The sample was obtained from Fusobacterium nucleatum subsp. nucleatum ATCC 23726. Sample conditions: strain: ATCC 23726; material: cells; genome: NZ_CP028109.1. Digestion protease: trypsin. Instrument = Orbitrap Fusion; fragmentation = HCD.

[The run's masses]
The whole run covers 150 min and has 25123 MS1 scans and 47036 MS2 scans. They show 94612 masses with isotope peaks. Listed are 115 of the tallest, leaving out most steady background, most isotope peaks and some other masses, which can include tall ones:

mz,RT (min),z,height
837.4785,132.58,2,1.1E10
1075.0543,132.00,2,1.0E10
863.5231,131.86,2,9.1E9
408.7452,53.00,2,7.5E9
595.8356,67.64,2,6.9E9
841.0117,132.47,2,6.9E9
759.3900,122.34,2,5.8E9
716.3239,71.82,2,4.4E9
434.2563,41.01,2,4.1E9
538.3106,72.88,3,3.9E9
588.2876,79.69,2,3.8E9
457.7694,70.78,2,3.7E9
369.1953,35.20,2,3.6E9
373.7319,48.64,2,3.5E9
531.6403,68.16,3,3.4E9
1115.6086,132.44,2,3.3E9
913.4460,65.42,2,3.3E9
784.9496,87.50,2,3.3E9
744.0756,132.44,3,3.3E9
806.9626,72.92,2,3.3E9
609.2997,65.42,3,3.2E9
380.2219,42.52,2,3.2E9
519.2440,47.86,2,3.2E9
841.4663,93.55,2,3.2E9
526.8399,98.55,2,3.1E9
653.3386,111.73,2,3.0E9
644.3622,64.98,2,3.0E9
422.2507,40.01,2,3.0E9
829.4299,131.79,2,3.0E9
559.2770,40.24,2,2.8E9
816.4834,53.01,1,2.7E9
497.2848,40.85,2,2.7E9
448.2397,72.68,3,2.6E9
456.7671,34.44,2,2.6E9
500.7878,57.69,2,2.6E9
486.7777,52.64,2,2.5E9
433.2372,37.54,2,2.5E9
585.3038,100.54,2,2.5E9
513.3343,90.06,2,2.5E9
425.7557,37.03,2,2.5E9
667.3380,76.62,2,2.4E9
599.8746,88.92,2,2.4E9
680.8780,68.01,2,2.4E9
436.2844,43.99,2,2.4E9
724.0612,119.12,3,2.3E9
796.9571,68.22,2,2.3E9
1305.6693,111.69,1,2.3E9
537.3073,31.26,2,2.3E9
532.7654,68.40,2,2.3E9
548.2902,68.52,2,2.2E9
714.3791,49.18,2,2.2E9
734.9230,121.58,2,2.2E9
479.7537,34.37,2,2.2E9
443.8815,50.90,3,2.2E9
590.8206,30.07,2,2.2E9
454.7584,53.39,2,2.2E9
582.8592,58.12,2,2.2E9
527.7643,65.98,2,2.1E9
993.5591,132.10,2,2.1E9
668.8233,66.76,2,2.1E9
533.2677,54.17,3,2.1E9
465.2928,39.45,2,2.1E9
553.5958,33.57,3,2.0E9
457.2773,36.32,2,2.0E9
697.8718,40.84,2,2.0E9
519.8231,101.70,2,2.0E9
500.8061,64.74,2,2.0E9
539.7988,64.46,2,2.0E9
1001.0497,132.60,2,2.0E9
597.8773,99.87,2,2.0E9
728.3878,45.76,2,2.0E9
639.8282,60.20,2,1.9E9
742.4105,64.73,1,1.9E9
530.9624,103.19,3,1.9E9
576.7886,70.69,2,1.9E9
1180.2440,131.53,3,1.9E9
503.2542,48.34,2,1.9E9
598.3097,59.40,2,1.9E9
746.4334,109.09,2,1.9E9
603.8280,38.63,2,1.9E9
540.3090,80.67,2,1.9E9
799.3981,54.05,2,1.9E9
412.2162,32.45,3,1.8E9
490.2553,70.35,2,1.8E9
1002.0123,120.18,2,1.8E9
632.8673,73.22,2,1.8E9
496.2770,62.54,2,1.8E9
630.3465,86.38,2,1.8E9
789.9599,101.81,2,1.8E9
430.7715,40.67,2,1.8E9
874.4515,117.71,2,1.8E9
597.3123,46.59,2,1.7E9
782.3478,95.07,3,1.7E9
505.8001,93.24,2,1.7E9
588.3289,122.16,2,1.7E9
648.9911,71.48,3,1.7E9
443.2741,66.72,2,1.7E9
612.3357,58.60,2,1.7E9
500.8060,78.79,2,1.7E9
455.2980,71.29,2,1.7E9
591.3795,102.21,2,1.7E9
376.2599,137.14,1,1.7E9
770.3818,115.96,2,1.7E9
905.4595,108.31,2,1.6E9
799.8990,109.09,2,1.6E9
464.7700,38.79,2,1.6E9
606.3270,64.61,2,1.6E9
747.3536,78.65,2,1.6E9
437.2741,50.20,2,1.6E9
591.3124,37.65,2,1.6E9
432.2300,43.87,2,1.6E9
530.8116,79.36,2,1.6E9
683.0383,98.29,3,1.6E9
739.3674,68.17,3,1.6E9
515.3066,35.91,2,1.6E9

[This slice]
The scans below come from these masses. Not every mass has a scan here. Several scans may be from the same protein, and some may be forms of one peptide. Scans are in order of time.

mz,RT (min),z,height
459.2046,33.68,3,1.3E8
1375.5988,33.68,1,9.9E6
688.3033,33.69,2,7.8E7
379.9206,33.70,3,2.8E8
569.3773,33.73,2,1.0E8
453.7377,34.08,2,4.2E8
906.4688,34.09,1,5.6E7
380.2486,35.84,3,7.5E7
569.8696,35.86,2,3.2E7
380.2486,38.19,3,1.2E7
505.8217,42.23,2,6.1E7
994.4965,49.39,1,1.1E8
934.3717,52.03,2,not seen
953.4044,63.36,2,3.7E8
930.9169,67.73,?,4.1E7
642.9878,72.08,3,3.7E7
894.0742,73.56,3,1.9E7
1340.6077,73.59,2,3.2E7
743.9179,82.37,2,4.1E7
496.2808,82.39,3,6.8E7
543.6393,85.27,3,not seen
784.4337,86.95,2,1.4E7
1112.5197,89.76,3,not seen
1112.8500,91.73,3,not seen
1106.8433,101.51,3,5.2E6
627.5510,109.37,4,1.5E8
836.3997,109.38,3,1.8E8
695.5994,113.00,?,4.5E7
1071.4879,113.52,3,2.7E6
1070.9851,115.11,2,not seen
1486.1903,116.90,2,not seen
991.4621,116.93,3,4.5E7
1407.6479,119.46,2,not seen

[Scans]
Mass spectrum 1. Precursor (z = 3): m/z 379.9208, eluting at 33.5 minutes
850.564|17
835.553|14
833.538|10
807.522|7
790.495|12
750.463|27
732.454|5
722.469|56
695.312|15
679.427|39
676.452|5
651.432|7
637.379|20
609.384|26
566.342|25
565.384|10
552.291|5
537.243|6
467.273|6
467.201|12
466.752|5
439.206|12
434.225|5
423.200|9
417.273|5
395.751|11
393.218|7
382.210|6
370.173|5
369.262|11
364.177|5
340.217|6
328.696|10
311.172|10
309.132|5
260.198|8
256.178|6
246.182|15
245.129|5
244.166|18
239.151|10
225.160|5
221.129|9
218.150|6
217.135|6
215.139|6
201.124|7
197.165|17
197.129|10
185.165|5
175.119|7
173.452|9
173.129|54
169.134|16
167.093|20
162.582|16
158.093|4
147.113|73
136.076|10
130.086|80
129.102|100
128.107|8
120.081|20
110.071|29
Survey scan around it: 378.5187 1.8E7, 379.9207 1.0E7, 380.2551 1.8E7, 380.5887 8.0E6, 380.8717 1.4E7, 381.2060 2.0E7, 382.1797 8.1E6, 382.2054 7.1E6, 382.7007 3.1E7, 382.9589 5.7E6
Fragment annotation: none
ID: no confident match

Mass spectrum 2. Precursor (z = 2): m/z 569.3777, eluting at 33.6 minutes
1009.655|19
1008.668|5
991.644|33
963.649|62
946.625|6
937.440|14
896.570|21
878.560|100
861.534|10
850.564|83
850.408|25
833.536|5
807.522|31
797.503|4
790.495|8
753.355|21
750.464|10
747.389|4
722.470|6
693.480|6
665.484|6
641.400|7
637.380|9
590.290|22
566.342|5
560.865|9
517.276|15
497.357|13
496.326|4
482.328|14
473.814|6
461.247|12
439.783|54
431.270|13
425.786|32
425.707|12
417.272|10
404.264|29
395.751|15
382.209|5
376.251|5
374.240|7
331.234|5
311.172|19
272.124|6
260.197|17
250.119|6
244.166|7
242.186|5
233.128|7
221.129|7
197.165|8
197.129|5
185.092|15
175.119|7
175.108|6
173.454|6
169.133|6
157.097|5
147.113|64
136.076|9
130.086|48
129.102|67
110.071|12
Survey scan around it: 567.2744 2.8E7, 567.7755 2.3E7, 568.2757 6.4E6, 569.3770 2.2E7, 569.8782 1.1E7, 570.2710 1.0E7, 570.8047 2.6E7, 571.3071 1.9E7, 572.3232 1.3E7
Fragment annotation:
147.113	y1
260.197	y2
331.234	y3
641.400	y6
797.503	y7
896.570	y8
1009.655	y9
242.186	b2
497.357	b4
693.480	b6
807.522	b7
404.264	b7 2+
878.560	b8
439.783	b8 2+
991.644	b9
496.326	b9 2+
129.102	y1-H2O
130.086	y1-NH3
790.495	b7-NH3
395.751	b7-NH3 2+
861.534	b8-NH3
431.270	b8-NH3 2+
665.484	a6
850.564	a8
963.649	a9
560.865	prec-NH3 2+
169.133	int. PV-CO
197.129	int. PV
311.172	int. PVN
382.209	int. PVNA
ID: KIVRPVNAIK (confidence 99%)
Source protein: Pyruvate synthase (nifJ, D5RD18)
Probable co-eluting peptide: TTSPYEATNR/2 at m/z 570.27, with y1 175.119, y4 461.247, y5 590.290, y6 753.355, y7 850.408, y8 937.440

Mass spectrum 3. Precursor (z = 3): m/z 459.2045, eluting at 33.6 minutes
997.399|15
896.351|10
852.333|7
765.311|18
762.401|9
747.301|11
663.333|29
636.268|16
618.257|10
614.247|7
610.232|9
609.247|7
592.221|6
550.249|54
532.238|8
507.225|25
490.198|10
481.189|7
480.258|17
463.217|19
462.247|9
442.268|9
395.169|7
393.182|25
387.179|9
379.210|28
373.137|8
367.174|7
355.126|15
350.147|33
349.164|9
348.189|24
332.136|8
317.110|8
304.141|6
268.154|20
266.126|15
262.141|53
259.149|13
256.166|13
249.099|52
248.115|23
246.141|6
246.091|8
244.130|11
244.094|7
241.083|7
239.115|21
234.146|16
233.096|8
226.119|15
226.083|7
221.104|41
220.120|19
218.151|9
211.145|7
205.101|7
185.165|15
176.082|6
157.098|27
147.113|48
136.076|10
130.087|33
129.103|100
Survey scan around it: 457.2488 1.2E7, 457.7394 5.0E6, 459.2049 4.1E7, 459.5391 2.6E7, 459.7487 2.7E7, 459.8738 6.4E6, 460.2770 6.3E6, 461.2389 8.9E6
Fragment annotation:
147.113	y1
262.141	y2
393.182	y3
507.225	y4
636.268	y5
765.311	y6
896.351	y7
997.399	y8
379.210	b3
480.258	b4
129.103	y1-H2O
130.087	y1-NH3
244.130	y2-H2O
490.198	y4-NH3
618.257	y5-H2O
747.301	y6-H2O
462.247	b4-H2O
349.164	int. QHT-H2O
355.126	int. EEN-H2O
367.174	int. QHT
373.137	int. EEN
ID: IQHTMEENMDK (confidence 99%)
Source protein: Pyruvate synthase (nifJ, D5RD18)

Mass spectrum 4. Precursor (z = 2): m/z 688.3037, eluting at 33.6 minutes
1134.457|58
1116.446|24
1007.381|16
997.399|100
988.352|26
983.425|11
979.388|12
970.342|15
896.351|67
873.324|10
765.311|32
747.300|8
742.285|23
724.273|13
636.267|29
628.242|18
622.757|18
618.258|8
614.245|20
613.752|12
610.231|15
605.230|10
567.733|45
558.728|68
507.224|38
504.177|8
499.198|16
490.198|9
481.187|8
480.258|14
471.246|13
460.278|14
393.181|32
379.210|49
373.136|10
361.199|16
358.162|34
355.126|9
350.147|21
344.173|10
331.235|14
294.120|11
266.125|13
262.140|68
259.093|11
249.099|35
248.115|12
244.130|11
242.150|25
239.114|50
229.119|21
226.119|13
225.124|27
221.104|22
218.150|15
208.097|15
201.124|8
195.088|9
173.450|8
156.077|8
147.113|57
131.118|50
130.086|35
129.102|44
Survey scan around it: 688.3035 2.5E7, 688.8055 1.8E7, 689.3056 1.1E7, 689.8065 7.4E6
The same neutral mass as scan 3, at another charge and at about the same time. Recurring here: that scan's y1, y2, y3, y4, y5, y6, y7 and y8.
Fragment annotation:
147.113	y1
262.140	y2
393.181	y3
507.224	y4
636.267	y5
765.311	y6
896.351	y7
997.399	y8
499.198	y8 2+
1134.457	y9
567.733	y9 2+
242.150	b2
379.210	b3
480.258	b4
983.425	b8
129.102	y1-H2O
130.086	y1-NH3
244.130	y2-H2O
490.198	y4-NH3
618.258	y5-H2O
747.300	y6-H2O
979.388	y8-H2O
1116.446	y9-H2O
558.728	y9-H2O 2+
622.757	y10-H2O 2+
225.124	b2-NH3
361.199	b3-H2O
221.104	int. HT-H2O
239.114	int. HT
259.093	int. EE
266.125	int. QH
355.126	int. EEN-H2O
373.136	int. EEN
504.177	int. MEEN
ID: IQHTMEENMDK (confidence 99%)
Source protein: Pyruvate synthase (nifJ, D5RD18)

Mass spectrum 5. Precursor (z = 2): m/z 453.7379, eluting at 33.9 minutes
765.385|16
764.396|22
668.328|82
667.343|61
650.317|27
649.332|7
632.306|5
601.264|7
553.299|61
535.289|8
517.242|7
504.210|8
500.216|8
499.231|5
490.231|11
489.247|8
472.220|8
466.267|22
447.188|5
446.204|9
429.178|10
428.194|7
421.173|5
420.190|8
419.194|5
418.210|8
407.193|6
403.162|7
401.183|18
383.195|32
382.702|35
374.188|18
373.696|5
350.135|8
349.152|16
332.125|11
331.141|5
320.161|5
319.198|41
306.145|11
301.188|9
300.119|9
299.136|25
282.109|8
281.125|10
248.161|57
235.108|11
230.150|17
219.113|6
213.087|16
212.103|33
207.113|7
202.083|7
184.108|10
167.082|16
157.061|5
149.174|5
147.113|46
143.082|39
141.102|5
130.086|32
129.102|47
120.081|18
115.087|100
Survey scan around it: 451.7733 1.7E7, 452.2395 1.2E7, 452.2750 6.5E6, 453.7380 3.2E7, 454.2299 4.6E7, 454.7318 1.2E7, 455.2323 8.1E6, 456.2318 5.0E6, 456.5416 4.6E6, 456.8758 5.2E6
Fragment annotation:
147.113	y1
248.161	y2
319.198	y3
466.267	y4
553.299	y5
667.343	y6
764.396	y7
382.702	y7 2+
143.082	b2
129.102	y1-H2O
130.086	y1-NH3
230.150	y2-H2O
301.188	y3-H2O
535.289	y5-H2O
649.332	y6-H2O
650.317	y6-NH3
373.696	y7-H2O 2+
374.188	y7-NH3 2+
115.087	a2
184.108	int. PN-CO
202.083	int. NS
207.113	int. SF-CO
212.103	int. PN
219.113	int. FA
235.108	int. SF
281.125	int. PNS-H2O
299.136	int. PNS
306.145	int. SFA
320.161	int. FAT
331.141	int. NSF-H2O
349.152	int. NSF
407.193	int. SFAT
420.190	int. NSFA
446.204	int. PNSF
517.242	int. PNSFA
120.081	immonium F
ID: AAPNSFATK (confidence 99%)
Source protein: Pyruvate synthase (nifJ, D5RD18)

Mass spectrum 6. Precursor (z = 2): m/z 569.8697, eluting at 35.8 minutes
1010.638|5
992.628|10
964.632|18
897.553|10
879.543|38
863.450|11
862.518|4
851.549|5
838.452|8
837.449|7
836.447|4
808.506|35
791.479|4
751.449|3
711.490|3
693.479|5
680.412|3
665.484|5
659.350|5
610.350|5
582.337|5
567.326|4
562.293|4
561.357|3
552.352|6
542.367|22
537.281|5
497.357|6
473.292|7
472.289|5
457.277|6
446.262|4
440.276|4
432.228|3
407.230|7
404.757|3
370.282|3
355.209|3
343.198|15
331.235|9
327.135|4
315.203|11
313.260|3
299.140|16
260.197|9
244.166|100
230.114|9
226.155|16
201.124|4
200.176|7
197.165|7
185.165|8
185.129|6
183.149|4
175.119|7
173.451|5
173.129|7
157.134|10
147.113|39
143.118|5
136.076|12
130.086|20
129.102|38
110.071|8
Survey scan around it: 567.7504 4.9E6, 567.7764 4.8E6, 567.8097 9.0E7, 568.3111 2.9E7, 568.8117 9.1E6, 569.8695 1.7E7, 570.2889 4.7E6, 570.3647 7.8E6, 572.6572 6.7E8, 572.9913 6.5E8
Relative to scan 2, this peptide measures about 0.98 Da heavier. Recurring here: that scan's b4, b6, y1, y2 and y3. Moved by the same mass, divided by the ion's charge: scan 2's b7 to 808.506, b7 2+ to 404.757, b8 to 879.543, b8 2+ to 440.276, b9 to 992.628.
Fragment annotation:
147.113	y1
260.197	y2
331.235	y3
446.262	y4
897.553	y8
1010.638	y9
497.357	b4
693.479	b6
808.506	b7
404.757	b7 2+
879.543	b8
440.276	b8 2+
992.628	b9
129.102	y1-H2O
130.086	y1-NH3
791.479	b7-NH3
862.518	b8-NH3
313.260	a3
665.484	a6
851.549	a8
964.632	a9
561.357	prec-NH3 2+
ID: KIVRPVN(deam)AIK (confidence 99%)
Source protein: Pyruvate synthase (nifJ, D5RD18)

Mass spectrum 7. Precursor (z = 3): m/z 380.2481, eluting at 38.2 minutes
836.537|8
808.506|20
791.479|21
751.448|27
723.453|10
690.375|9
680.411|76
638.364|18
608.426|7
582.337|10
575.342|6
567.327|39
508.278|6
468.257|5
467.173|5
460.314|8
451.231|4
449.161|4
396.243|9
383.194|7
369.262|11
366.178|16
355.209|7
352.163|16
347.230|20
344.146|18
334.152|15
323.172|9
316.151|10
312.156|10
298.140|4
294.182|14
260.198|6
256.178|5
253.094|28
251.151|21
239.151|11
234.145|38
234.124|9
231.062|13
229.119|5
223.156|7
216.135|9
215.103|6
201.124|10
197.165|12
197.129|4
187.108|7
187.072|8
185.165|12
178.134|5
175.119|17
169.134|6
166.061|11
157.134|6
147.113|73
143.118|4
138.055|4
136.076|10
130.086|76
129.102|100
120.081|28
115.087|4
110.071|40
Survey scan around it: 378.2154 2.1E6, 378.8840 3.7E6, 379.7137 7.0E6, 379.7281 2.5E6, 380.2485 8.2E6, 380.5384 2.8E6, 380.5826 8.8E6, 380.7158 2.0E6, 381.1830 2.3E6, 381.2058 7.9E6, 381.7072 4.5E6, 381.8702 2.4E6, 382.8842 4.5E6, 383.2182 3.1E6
Fragment annotation: none
ID: not identified

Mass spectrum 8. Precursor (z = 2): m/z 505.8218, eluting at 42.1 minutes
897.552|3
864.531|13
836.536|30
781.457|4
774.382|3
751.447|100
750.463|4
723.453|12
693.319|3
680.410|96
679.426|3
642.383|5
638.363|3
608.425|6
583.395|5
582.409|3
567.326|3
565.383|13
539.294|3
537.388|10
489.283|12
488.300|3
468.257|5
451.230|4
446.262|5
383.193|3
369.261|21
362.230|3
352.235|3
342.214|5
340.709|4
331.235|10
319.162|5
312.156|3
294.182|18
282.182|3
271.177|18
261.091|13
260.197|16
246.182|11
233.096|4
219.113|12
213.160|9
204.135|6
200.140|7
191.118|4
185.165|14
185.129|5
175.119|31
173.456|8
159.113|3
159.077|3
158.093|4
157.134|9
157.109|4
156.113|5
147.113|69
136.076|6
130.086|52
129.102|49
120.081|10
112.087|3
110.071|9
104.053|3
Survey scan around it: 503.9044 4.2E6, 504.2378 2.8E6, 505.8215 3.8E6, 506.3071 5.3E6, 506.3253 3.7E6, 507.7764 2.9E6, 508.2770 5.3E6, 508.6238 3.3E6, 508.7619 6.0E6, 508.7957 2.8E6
Against scan 6, this peptide measures about 128.10 Da lighter. Shared peaks include that scan's y1, y2, y3, y4 and y8. Moved by the same mass, divided by the ion's charge: scan 6's b4 to 369.261 (b3 here), b6 to 565.383 (b5 here), b7 to 680.410 (b6 here), b7 2+ to 340.709 (b6 2+ here), b8 to 751.447 (b7 here).
Fragment annotation:
147.113	y1
260.197	y2
331.235	y3
446.262	y4
642.383	y6
897.552	y8
213.160	b2
369.261	b3
565.383	b5
680.410	b6
340.709	b6 2+
751.447	b7
864.531	b8
129.102	y1-H2O
130.086	y1-NH3
781.457	y7-NH3
352.235	b3-NH3
185.165	a2
537.388	a5
723.453	a7
836.536	a8
157.134	int. AI-CO
185.129	int. AI
312.156	int. PVN(deam)
383.193	int. PVN(deam)A
468.257	int. RPVN(deam)
112.087	immonium R-NH3
ID: IVRPVN(deam)AIK (confidence 99%)
Source protein: Pyruvate synthase (nifJ, D5RD18)

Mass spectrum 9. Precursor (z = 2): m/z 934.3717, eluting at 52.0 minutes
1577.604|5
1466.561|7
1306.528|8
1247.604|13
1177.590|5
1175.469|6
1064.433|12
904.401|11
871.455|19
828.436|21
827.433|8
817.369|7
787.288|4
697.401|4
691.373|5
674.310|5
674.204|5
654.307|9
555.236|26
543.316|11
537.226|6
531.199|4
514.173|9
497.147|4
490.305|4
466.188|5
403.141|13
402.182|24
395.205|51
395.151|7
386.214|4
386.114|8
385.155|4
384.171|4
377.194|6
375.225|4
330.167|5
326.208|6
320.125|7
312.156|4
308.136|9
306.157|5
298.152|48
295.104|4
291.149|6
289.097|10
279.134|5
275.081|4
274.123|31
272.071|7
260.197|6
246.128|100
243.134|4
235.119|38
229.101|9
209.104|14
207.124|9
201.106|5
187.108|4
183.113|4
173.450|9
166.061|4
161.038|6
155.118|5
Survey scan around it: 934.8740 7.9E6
Fragment annotation:
298.152	y3
395.205	y4
555.236	y5
654.307	y6
817.369	y7
904.401	y8
1064.433	y9
1306.528	y11
1466.561	y12
274.123	b2
402.182	b3
377.194	y4-H2O
1175.469	y10-NH3
1577.604	y13-NH3
384.171	b3-H2O
385.155	b3-NH3
787.288	b6-NH3
246.128	a2
207.124	int. PH-CO
209.104	int. HA
235.119	int. PH
275.081	int. C(cam)N
289.097	int. QC(cam)
306.157	int. PHA
395.151	int. C(cam)PH
403.141	int. QC(cam)N
466.188	int. C(cam)PHA
531.199	int. QC(cam)NQ
ID: C(cam)IQC(cam)NQC(cam)SYVC(cam)PHAA (confidence 99%)
Source protein: Pyruvate synthase (nifJ, D5RD18)

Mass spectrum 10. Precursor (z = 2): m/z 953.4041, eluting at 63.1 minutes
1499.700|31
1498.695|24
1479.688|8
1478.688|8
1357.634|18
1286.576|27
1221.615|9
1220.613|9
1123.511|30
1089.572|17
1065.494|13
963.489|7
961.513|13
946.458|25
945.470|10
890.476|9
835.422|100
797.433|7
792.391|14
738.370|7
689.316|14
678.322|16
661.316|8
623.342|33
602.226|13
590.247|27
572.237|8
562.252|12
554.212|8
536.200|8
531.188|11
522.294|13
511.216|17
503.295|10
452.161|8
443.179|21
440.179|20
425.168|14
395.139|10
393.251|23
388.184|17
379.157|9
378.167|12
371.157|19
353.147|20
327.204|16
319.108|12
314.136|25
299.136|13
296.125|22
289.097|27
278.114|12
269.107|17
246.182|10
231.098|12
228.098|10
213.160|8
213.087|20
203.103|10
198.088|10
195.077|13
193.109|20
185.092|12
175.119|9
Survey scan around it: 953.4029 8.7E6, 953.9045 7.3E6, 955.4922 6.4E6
Fragment annotation:
246.182	y2
393.251	y3
522.294	y4
623.342	y5
738.370	y6
835.422	y7
963.489	y8
1123.511	y9
1286.576	y10
231.098	b2
945.470	y8-H2O
946.458	y8-NH3
213.087	b2-H2O
314.136	b3-H2O
371.157	b4-H2O
531.188	b5-H2O
602.226	b6-H2O
203.103	a2
289.097	int. C(cam)Q
319.108	int. TGC(cam)
378.167	int. TEF
395.139	int. C(cam)AY
443.179	int. PDTE
452.161	int. YC(cam)Q
590.247	int. PDTEF
689.316	int. PDTEFV
ID: ETTGC(cam)AYC(cam)QPDTEFVK (confidence 99%)
Source protein: Pyruvate synthase (nifJ, D5RD18)

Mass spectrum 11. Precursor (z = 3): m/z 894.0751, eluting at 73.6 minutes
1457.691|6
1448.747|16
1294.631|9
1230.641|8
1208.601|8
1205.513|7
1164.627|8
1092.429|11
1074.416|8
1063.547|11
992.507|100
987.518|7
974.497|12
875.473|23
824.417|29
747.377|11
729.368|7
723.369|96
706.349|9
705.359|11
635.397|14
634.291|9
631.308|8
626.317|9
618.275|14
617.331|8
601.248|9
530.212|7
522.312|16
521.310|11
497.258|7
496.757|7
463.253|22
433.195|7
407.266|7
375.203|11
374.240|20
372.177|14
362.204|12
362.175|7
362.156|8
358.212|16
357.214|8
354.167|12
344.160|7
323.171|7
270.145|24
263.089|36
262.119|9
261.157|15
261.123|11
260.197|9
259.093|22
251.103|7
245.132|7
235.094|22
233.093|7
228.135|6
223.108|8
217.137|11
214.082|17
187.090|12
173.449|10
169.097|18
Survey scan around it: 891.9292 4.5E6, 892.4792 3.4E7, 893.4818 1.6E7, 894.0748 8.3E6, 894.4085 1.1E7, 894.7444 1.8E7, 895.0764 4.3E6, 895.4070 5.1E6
Fragment annotation:
261.157	y2
362.204	y3
463.253	y4
626.317	y5
723.369	y6
824.417	y7
992.507	y9
496.757	y9 2+
1063.547	y10
1294.631	y13
1457.691	y14
263.089	b2
362.156	b3
433.195	b4
618.275	b6
705.359	y6-H2O
706.349	y6-NH3
974.497	y9-H2O
530.212	b5-NH3
601.248	b6-NH3
1092.429	b11-H2O
1205.513	b12-H2O
235.094	a2
169.097	int. AP
223.108	int. YS-CO
233.093	int. YS-H2O
251.103	int. YS
261.123	int. PY
270.145	int. PAT
344.160	int. NATG
362.175	int. TPY
631.308	int. PATPYT
497.258	y9 2+ iso1
ID: MMVANATGC(cam)SSIYSGSAPATPYTTNK (confidence 99%)
Source protein: Pyruvate synthase (nifJ, D5RD18)

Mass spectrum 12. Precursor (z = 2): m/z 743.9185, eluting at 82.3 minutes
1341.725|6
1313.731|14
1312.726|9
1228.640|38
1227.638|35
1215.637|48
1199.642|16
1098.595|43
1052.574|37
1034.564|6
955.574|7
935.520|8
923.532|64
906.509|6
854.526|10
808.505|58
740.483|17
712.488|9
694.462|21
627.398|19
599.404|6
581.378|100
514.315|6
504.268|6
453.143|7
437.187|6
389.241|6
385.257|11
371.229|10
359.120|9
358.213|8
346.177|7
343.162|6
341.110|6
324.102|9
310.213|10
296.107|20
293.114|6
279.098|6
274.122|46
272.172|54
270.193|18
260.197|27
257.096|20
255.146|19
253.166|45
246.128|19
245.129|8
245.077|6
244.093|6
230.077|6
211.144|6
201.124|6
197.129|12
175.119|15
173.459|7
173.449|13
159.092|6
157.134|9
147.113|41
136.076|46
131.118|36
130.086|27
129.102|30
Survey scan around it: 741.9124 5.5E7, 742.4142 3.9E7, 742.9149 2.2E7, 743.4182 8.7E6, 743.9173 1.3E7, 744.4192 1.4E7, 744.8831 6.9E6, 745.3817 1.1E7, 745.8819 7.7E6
Fragment annotation:
147.113	y1
260.197	y2
389.241	y3
504.268	y4
270.193	b2
514.315	b4
627.398	b5
740.483	b6
854.526	b7
1098.595	b9
1227.638	b10
129.102	y1-H2O
130.086	y1-NH3
371.229	y3-H2O
1199.642	y10-H2O
253.166	b2-NH3
599.404	a5
712.488	a6
341.110	int. NED-H2O
358.213	int. PFL
359.120	int. NED
1228.640	b10 iso1
ID: IRPFLINEDELK (confidence 99%)
Source protein: Pyruvate synthase (nifJ, D5RD18)

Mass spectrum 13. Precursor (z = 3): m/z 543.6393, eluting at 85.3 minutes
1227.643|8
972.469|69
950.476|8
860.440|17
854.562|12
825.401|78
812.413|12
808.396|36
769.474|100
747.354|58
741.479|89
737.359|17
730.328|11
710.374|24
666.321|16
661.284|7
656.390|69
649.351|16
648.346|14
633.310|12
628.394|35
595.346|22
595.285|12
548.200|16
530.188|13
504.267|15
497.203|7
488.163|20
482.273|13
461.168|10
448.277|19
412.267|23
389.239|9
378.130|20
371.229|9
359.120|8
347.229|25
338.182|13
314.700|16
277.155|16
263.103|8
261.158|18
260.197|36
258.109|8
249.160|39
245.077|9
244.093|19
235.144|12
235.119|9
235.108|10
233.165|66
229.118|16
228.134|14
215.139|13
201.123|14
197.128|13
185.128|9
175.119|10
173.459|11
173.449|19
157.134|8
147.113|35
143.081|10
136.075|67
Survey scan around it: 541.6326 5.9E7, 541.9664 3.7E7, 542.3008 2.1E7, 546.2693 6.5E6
Relative to scan 12, this peptide measures about 142.07 Da heavier. The peaks in common include scan 12's y1, y2, y3 and y4. Moved by the same mass: scan 12's b2 to 412.267 (b4 here), b4 to 656.390 (b6 here), b5 to 769.474 (b7 here).
Fragment annotation:
147.113	y1
260.197	y2
389.239	y3
504.267	y4
633.310	y5
747.354	y6
860.440	y7
143.081	b2
412.267	b4
656.390	b6
769.474	b7
371.229	y3-H2O
730.328	y6-NH3
628.394	a6
741.479	a7
359.120	int. NED
488.163	int. NEDE
ID: AAIRPFLINEDELK (confidence 99%)
Source protein: Pyruvate synthase (nifJ, D5RD18)

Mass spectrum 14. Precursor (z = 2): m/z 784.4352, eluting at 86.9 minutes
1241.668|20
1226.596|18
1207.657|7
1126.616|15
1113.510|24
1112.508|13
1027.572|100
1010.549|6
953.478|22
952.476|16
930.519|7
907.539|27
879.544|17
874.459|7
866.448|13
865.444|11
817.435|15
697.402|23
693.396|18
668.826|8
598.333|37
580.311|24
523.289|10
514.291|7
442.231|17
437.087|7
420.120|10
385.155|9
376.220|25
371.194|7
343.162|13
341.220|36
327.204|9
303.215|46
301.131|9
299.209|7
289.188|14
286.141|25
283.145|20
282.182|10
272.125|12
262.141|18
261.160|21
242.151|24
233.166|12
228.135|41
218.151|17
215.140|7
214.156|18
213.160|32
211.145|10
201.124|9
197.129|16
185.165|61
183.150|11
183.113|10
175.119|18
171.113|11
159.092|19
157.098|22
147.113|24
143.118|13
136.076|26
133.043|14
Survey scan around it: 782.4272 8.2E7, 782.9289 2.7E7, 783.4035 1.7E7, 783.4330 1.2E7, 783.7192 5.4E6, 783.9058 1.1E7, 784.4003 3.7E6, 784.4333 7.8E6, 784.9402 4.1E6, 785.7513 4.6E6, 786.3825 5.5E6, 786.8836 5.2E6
Fragment annotation: none
ID: no confident match

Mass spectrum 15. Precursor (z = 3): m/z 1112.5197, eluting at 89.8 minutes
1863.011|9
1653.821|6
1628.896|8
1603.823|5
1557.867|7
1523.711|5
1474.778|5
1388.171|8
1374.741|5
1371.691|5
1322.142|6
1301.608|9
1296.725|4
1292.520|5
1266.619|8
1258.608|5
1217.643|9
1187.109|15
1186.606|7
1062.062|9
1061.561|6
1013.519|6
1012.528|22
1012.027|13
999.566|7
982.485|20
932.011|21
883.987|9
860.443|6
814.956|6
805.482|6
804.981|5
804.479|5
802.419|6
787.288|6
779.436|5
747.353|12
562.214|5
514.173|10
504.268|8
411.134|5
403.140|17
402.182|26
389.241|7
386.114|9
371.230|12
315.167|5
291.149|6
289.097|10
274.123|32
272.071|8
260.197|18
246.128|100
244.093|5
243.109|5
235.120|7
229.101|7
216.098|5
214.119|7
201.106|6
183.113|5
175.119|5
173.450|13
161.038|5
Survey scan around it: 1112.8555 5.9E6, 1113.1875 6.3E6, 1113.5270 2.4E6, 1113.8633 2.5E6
Against scan 9, this peptide measures about 1467.81 Da heavier. Shared peaks include scan 9's b2 and b3. Moved by the same mass: that scan's y4 to 1863.011 (y16 here).
Fragment annotation:
260.197	y2
389.241	y3
504.268	y4
747.353	y6
860.443	y7
1217.643	y10
1557.867	y13
779.436	y13 2+
1628.896	y14
814.956	y14 2+
1863.011	y16
932.011	y16 2+
1012.027	y17 2+
1061.561	y18 2+
1186.606	y20 2+
1266.619	y21 2+
274.123	b2
402.182	b3
562.214	b4
371.230	y3-H2O
1322.142	y22-NH3 2+
787.288	b6-NH3
246.128	a2
216.098	int. NE-CO
235.120	int. PH
243.109	int. NQ
244.093	int. NE
289.097	int. QC(cam)
403.140	int. QC(cam)N
411.134	int. C(cam)SY
1012.528	y17 2+ iso1
1062.062	y18 2+ iso1
1187.109	y20 2+ iso1
ID: C(cam)IQC(cam)NQC(cam)SYVC(cam)PHAAIRPFLINEDELK (confidence 99%)
Source protein: Pyruvate synthase (nifJ, D5RD18)

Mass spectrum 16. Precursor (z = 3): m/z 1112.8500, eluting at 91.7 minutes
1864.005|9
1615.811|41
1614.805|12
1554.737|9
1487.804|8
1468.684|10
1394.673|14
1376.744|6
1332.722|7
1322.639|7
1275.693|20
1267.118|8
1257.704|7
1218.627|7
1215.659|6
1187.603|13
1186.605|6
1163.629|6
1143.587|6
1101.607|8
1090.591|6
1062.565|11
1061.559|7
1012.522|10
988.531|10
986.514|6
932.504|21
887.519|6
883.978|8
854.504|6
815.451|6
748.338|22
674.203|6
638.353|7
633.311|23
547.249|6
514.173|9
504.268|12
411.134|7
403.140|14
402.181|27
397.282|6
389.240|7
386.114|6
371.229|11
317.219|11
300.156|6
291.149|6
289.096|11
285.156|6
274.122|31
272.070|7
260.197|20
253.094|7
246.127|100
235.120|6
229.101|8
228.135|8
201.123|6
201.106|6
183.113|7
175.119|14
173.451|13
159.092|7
Relative to scan 15, the neutral mass is about 0.99 Da heavier. Recurring here: scan 15's b2, b3, y2, y3 and y4. Shifted by that mass, divided by the ion's charge: that scan's y6 to 748.338, y10 to 1218.627, y14 2+ to 815.451, y16 to 1864.005, y16 2+ to 932.504.
Fragment annotation:
260.197	y2
389.240	y3
504.268	y4
633.311	y5
748.338	y6
1218.627	y10
1487.804	y12
815.451	y14 2+
883.978	y15 2+
1864.005	y16
932.504	y16 2+
1012.522	y17 2+
1143.587	y19 2+
1267.118	y21 2+
274.122	b2
402.181	b3
371.229	y3-H2O
1322.639	y22-NH3 2+
246.127	a2
235.120	int. PH
289.096	int. QC(cam)
403.140	int. QC(cam)N
411.134	int. C(cam)SY
ID: C(cam)IQC(cam)NQC(cam)SYVC(cam)PHAAIRPFLIN(deam)EDELK (confidence 99%)
Source protein: Pyruvate synthase (nifJ, D5RD18)

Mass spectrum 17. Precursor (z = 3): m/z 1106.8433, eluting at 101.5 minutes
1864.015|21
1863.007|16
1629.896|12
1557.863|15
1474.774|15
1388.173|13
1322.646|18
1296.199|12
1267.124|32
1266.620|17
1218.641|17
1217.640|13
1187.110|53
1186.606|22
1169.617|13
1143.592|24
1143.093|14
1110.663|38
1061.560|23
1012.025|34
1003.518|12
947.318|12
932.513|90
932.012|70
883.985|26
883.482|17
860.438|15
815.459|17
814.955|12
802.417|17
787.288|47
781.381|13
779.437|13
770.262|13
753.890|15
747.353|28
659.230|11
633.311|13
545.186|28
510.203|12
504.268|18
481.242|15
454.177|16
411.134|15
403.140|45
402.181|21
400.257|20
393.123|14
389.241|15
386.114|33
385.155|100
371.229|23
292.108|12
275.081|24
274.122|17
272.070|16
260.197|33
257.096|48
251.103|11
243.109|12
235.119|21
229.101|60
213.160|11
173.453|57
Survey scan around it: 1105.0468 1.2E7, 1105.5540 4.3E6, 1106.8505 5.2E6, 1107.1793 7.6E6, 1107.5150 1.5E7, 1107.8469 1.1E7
Against scan 15, the neutral mass is about 17.03 Da lighter. The peaks in common include that scan's y13 2+, y14 2+, y16, y16 2+, y17 2+, y18 2+, y20 2+ and y21 2+. Moved by the same mass: scan 15's b2 to 257.096, b3 to 385.155, b4 to 545.186.
Fragment annotation:
260.197	y2
389.241	y3
504.268	y4
633.311	y5
747.353	y6
860.438	y7
1217.640	y10
1557.863	y13
779.437	y13 2+
814.955	y14 2+
883.482	y15 2+
1863.007	y16
932.012	y16 2+
1012.025	y17 2+
1061.560	y18 2+
1143.093	y19 2+
1186.606	y20 2+
1266.620	y21 2+
257.096	b2
385.155	b3
545.186	b4
659.230	b5
787.288	b6
947.318	b7
371.229	y3-H2O
1003.518	y17-NH3 2+
770.262	b6-NH3
229.101	a2
235.119	int. PH
243.109	int. NQ
251.103	int. SY
275.081	int. C(cam)N
393.123	int. C(cam)SY-H2O
402.181	int. IQC(cam)
403.140	int. QC(cam)N
411.134	int. C(cam)SY
510.203	int. C(cam)SYV
815.459	y14 2+ iso1
883.985	y15 2+ iso1
932.513	y16 2+ iso1
1143.592	y19 2+ iso1
1187.110	y20 2+ iso1
1218.641	y10 iso1
1267.124	y21 2+ iso1
1864.015	y16 iso1
ID: C(pyrocam)IQC(cam)NQC(cam)SYVC(cam)PHAAIRPFLINEDELK (confidence 75%) / another sequence or form (confidence 25%)
Source protein: Pyruvate synthase (nifJ, D5RD18), if the peptide is right

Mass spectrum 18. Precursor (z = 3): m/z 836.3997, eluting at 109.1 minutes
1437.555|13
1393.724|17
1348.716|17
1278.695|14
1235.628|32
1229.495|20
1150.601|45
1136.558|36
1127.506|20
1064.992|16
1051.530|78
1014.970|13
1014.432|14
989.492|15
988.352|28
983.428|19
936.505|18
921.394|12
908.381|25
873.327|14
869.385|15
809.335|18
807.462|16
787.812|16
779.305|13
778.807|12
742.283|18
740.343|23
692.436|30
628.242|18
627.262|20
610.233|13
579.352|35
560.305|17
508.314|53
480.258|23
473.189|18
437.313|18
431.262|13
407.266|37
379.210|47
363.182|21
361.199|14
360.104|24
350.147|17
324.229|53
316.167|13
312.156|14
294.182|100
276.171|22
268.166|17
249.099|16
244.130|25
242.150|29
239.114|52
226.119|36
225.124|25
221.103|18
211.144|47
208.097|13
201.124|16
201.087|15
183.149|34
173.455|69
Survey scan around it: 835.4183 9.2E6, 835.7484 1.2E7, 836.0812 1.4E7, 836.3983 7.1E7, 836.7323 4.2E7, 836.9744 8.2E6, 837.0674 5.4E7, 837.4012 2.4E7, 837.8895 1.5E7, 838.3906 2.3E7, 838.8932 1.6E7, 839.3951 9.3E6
Compared with scan 4, the neutral mass is about 1131.58 Da heavier. Recurring here: scan 4's b2, b3, b4 and b8. Shifted by that mass, divided by the ion's charge: scan 4's y1 to 1278.695 (y11 here), y2 to 1393.724 (y12 here), y8 2+ to 1064.992 (y18 2+ here).
Fragment annotation:
294.182	y2
407.266	y3
508.314	y4
579.352	y5
692.436	y6
807.462	y7
936.505	y8
1051.530	y9
1150.601	y10
1278.695	y11
1393.724	y12
1064.992	y18 2+
242.150	b2
379.210	b3
480.258	b4
740.343	b6
869.385	b7
983.428	b8
1229.495	b10
908.381	b15 2+
276.171	y2-H2O
225.124	b2-NH3
361.199	b3-H2O
221.103	int. HT-H2O
239.114	int. HT
244.130	int. DK
360.104	int. DED
473.189	int. DEDI
ID: IQHTMEENMDKVDEDIATLFK (confidence 99%)
Source protein: Pyruvate synthase (nifJ, D5RD18)

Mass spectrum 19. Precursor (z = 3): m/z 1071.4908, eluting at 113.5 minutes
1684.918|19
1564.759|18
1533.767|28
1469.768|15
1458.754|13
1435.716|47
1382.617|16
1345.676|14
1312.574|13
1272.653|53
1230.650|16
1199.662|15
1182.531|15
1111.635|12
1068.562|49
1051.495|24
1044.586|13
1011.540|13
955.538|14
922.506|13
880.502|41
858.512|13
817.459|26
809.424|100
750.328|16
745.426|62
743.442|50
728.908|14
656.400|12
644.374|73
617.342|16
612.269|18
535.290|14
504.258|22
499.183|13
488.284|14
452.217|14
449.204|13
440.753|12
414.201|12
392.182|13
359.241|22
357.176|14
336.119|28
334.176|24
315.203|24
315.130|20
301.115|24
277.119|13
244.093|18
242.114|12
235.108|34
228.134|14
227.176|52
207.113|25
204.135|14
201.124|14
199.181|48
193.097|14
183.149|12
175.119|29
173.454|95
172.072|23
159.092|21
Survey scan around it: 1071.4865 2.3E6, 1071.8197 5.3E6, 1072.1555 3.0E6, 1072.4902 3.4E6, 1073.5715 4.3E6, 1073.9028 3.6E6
Fragment annotation:
175.119	y1
359.241	y3
488.284	y4
644.374	y6
743.442	y7
880.502	y8
440.753	y8 2+
1011.540	y9
1068.562	y10
1272.653	y12
1435.716	y13
1564.759	y14
172.072	b2
301.115	b3
242.114	int. GPS
244.093	int. GEG
315.130	int. NAE
357.176	int. GVEA
159.092	immonium W
ID: NGEGPSWGSSLFEDNAEYGFGMHVGVEALR (confidence 90%)
Source protein: Pyruvate synthase (nifJ, D5RD18)

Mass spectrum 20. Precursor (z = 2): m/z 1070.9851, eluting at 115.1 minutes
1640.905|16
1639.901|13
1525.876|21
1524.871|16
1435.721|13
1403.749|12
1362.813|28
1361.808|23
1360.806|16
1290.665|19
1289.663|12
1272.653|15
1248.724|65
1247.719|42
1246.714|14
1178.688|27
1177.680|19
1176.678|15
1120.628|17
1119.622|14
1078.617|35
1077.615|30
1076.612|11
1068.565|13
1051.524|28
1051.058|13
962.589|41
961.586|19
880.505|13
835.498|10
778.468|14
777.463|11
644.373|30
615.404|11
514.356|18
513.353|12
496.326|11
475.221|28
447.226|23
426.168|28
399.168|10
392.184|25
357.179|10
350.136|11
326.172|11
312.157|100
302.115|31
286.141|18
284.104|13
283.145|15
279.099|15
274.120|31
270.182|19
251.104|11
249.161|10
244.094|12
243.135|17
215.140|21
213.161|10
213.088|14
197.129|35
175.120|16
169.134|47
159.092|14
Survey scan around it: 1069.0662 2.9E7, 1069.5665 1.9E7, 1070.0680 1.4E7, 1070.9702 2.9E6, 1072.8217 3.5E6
Compared with scan 19, this peptide measures about 1071.49 Da lighter. Shared peaks include that scan's y1, y6, y8, y10, y12 and y13.
Fragment annotation:
175.120	y1
644.373	y6
880.505	y8
1068.565	y10
1272.653	y12
1435.721	y13
ID: FEDNAEYGFGMHVGVEALR (confidence 80%) / another sequence or form (confidence 20%)
Source protein: Pyruvate synthase (nifJ, D5RD18), if the peptide is right

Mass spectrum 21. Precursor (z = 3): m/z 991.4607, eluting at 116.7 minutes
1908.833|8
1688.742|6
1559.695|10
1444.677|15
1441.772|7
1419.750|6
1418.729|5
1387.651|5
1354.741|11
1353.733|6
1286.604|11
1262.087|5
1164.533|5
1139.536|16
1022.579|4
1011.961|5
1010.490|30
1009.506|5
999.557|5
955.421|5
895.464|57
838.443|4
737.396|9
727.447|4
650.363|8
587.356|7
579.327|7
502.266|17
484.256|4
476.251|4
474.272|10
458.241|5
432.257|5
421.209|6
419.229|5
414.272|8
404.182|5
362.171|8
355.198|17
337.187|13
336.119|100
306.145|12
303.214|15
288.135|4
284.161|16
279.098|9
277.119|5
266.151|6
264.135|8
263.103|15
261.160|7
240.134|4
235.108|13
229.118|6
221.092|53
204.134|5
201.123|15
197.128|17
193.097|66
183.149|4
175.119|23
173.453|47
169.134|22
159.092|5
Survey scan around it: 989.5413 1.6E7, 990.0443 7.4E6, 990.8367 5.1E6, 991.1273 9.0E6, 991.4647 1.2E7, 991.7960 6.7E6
Fragment annotation:
175.119	y1
303.214	y2
432.257	y3
579.327	y4
650.363	y5
737.396	y6
838.443	y7
895.464	y8
1010.490	y9
1139.536	y10
1286.604	y11
1387.651	y12
1444.677	y13
1559.695	y14
1688.742	y15
1908.833	y17
1262.087	y23 2+
221.092	b2
336.119	b3
193.097	a2
169.134	int. PV-CO
197.128	int. PV
201.123	int. DL-CO
229.118	int. DL
261.160	int. FL
266.151	int. PVS-H2O
277.119	int. FE
279.098	int. YD
284.161	int. PVS
288.135	int. SAF-H2O
306.145	int. SAF
355.198	int. PVSA
419.229	int. SAFL
476.251	int. AFEK
502.266	int. PVSAF
ID: GYDLPVSAFLGYEDGTFEN(deam)GTSAFEKR via the M+1 peak (confidence 90%)
Source protein: Pyruvate synthase (nifJ, D5RD18)

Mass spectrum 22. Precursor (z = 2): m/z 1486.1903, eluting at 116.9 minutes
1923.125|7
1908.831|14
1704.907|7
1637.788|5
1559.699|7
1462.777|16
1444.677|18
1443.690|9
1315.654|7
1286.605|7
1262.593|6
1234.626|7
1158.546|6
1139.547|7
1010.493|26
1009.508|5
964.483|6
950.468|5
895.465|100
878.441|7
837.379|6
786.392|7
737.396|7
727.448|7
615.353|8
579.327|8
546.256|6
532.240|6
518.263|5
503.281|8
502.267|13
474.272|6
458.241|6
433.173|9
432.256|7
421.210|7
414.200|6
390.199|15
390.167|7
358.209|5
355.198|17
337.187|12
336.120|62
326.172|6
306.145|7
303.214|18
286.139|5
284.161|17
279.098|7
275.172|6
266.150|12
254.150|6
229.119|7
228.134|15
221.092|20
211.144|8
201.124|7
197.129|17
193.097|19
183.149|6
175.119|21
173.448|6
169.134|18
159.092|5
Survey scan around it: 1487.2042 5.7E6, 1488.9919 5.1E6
Fragment annotation:
175.119	y1
303.214	y2
432.256	y3
579.327	y4
737.396	y6
895.465	y8
1010.493	y9
1286.605	y11
1444.677	y13
1559.699	y14
1908.831	y17
221.092	b2
336.120	b3
546.256	b5
950.468	b9
878.441	y8-NH3
193.097	a2
518.263	a5
169.134	int. PV-CO
183.149	int. LP-CO
197.129	int. PV
201.124	int. DL-CO
211.144	int. LP
229.119	int. DL
266.150	int. PVS-H2O
279.098	int. YD
284.161	int. PVS
306.145	int. SAF
326.172	int. DLP
355.198	int. PVSA
502.267	int. PVSAF
615.353	int. PVSAFL
ID: GYDLPVSAFLGYEDGTFEN(deam)GTSAFEKR (confidence 99%)
Source protein: Pyruvate synthase (nifJ, D5RD18)

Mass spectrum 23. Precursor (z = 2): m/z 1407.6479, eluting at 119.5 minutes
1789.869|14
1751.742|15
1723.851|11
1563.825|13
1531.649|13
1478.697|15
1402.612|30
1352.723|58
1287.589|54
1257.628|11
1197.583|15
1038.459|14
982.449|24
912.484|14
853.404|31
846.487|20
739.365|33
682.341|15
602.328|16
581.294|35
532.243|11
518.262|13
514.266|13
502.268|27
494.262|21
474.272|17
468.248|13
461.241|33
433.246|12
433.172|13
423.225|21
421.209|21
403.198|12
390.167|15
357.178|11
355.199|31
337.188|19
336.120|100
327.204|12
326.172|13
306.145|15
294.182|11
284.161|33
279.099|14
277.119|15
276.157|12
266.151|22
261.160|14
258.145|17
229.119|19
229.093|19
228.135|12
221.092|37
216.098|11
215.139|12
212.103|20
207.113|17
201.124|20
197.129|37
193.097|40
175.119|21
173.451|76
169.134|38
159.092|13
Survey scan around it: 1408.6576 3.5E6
Compared with scan 22, the neutral mass is about 157.08 Da lighter. The peaks in common include scan 22's b2 and b3. Moved by the same mass: that scan's y9 to 853.404 (y8 here), y13 to 1287.589 (y12 here), y14 to 1402.612 (y13 here), y17 to 1751.742 (y16 here).
Fragment annotation:
276.157	y2
423.225	y3
494.262	y4
581.294	y5
682.341	y6
739.365	y7
853.404	y8
982.449	y9
1287.589	y12
1402.612	y13
1531.649	y14
1751.742	y16
221.092	b2
336.120	b3
258.145	y2-H2O
193.097	a2
266.151	int. PVS-H2O
284.161	int. PVS
306.145	int. SAF
326.172	int. DLP
355.199	int. PVSA
502.268	int. PVSAF
ID: GYDLPVSAFLGYEDGTFENGTSAFEK (confidence 99%)
Source protein: Pyruvate synthase (nifJ, D5RD18)

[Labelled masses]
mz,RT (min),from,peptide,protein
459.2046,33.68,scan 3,IQHTMEENMDK,nifJ
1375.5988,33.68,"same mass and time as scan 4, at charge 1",IQHTMEENMDK,nifJ
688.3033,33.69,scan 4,IQHTMEENMDK,nifJ
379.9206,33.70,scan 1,unlabelled,-
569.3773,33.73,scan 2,KIVRPVNAIK,nifJ
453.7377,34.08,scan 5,AAPNSFATK,nifJ
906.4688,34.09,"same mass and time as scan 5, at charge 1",AAPNSFATK,nifJ
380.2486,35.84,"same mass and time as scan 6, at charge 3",KIVRPVN(deam)AIK,nifJ
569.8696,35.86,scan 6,KIVRPVN(deam)AIK,nifJ
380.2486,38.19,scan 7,unlabelled,-
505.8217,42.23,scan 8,IVRPVN(deam)AIK,nifJ
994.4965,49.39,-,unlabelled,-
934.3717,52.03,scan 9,C(cam)IQC(cam)NQC(cam)SYVC(cam)PHAA,nifJ
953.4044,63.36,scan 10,ETTGC(cam)AYC(cam)QPDTEFVK,nifJ
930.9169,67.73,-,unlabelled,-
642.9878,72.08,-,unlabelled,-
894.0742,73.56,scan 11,MMVANATGC(cam)SSIYSGSAPATPYTTNK,nifJ
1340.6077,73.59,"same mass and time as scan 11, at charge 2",MMVANATGC(cam)SSIYSGSAPATPYTTNK,nifJ
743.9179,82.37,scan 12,IRPFLINEDELK,nifJ
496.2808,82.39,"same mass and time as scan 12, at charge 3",IRPFLINEDELK,nifJ
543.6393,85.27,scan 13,AAIRPFLINEDELK,nifJ
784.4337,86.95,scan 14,unlabelled,-
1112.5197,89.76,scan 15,C(cam)IQC(cam)NQC(cam)SYVC(cam)PHAAIRPFLINEDELK,nifJ
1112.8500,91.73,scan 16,C(cam)IQC(cam)NQC(cam)SYVC(cam)PHAAIRPFLIN(deam)EDELK,nifJ
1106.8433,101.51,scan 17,C(pyrocam)IQC(cam)NQC(cam)SYVC(cam)PHAAIRPFLINEDELK (uncertain),"nifJ, if the peptide is right"
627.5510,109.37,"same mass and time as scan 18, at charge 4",IQHTMEENMDKVDEDIATLFK,nifJ
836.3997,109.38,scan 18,IQHTMEENMDKVDEDIATLFK,nifJ
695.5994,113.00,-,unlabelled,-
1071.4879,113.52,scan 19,NGEGPSWGSSLFEDNAEYGFGMHVGVEALR,nifJ
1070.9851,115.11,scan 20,FEDNAEYGFGMHVGVEALR (uncertain),"nifJ, if the peptide is right"
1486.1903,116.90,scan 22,GYDLPVSAFLGYEDGTFEN(deam)GTSAFEKR,nifJ
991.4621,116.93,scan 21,GYDLPVSAFLGYEDGTFEN(deam)GTSAFEKR via the M+1 peak,nifJ
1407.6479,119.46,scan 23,GYDLPVSAFLGYEDGTFENGTSAFEK,nifJ

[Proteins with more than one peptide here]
- Scans 2, 3, 4, 5, 6, 8, 9, 10, 11, 12, 13, 15, 16, 18, 19, 21, 22 and 23: 14 peptides of Pyruvate synthase (nifJ, D5RD18). These scans cover residues 633-685, 699-734, 842-897 and 900-920 of its 1188 residues. Scans 17 and 20 may belong here too.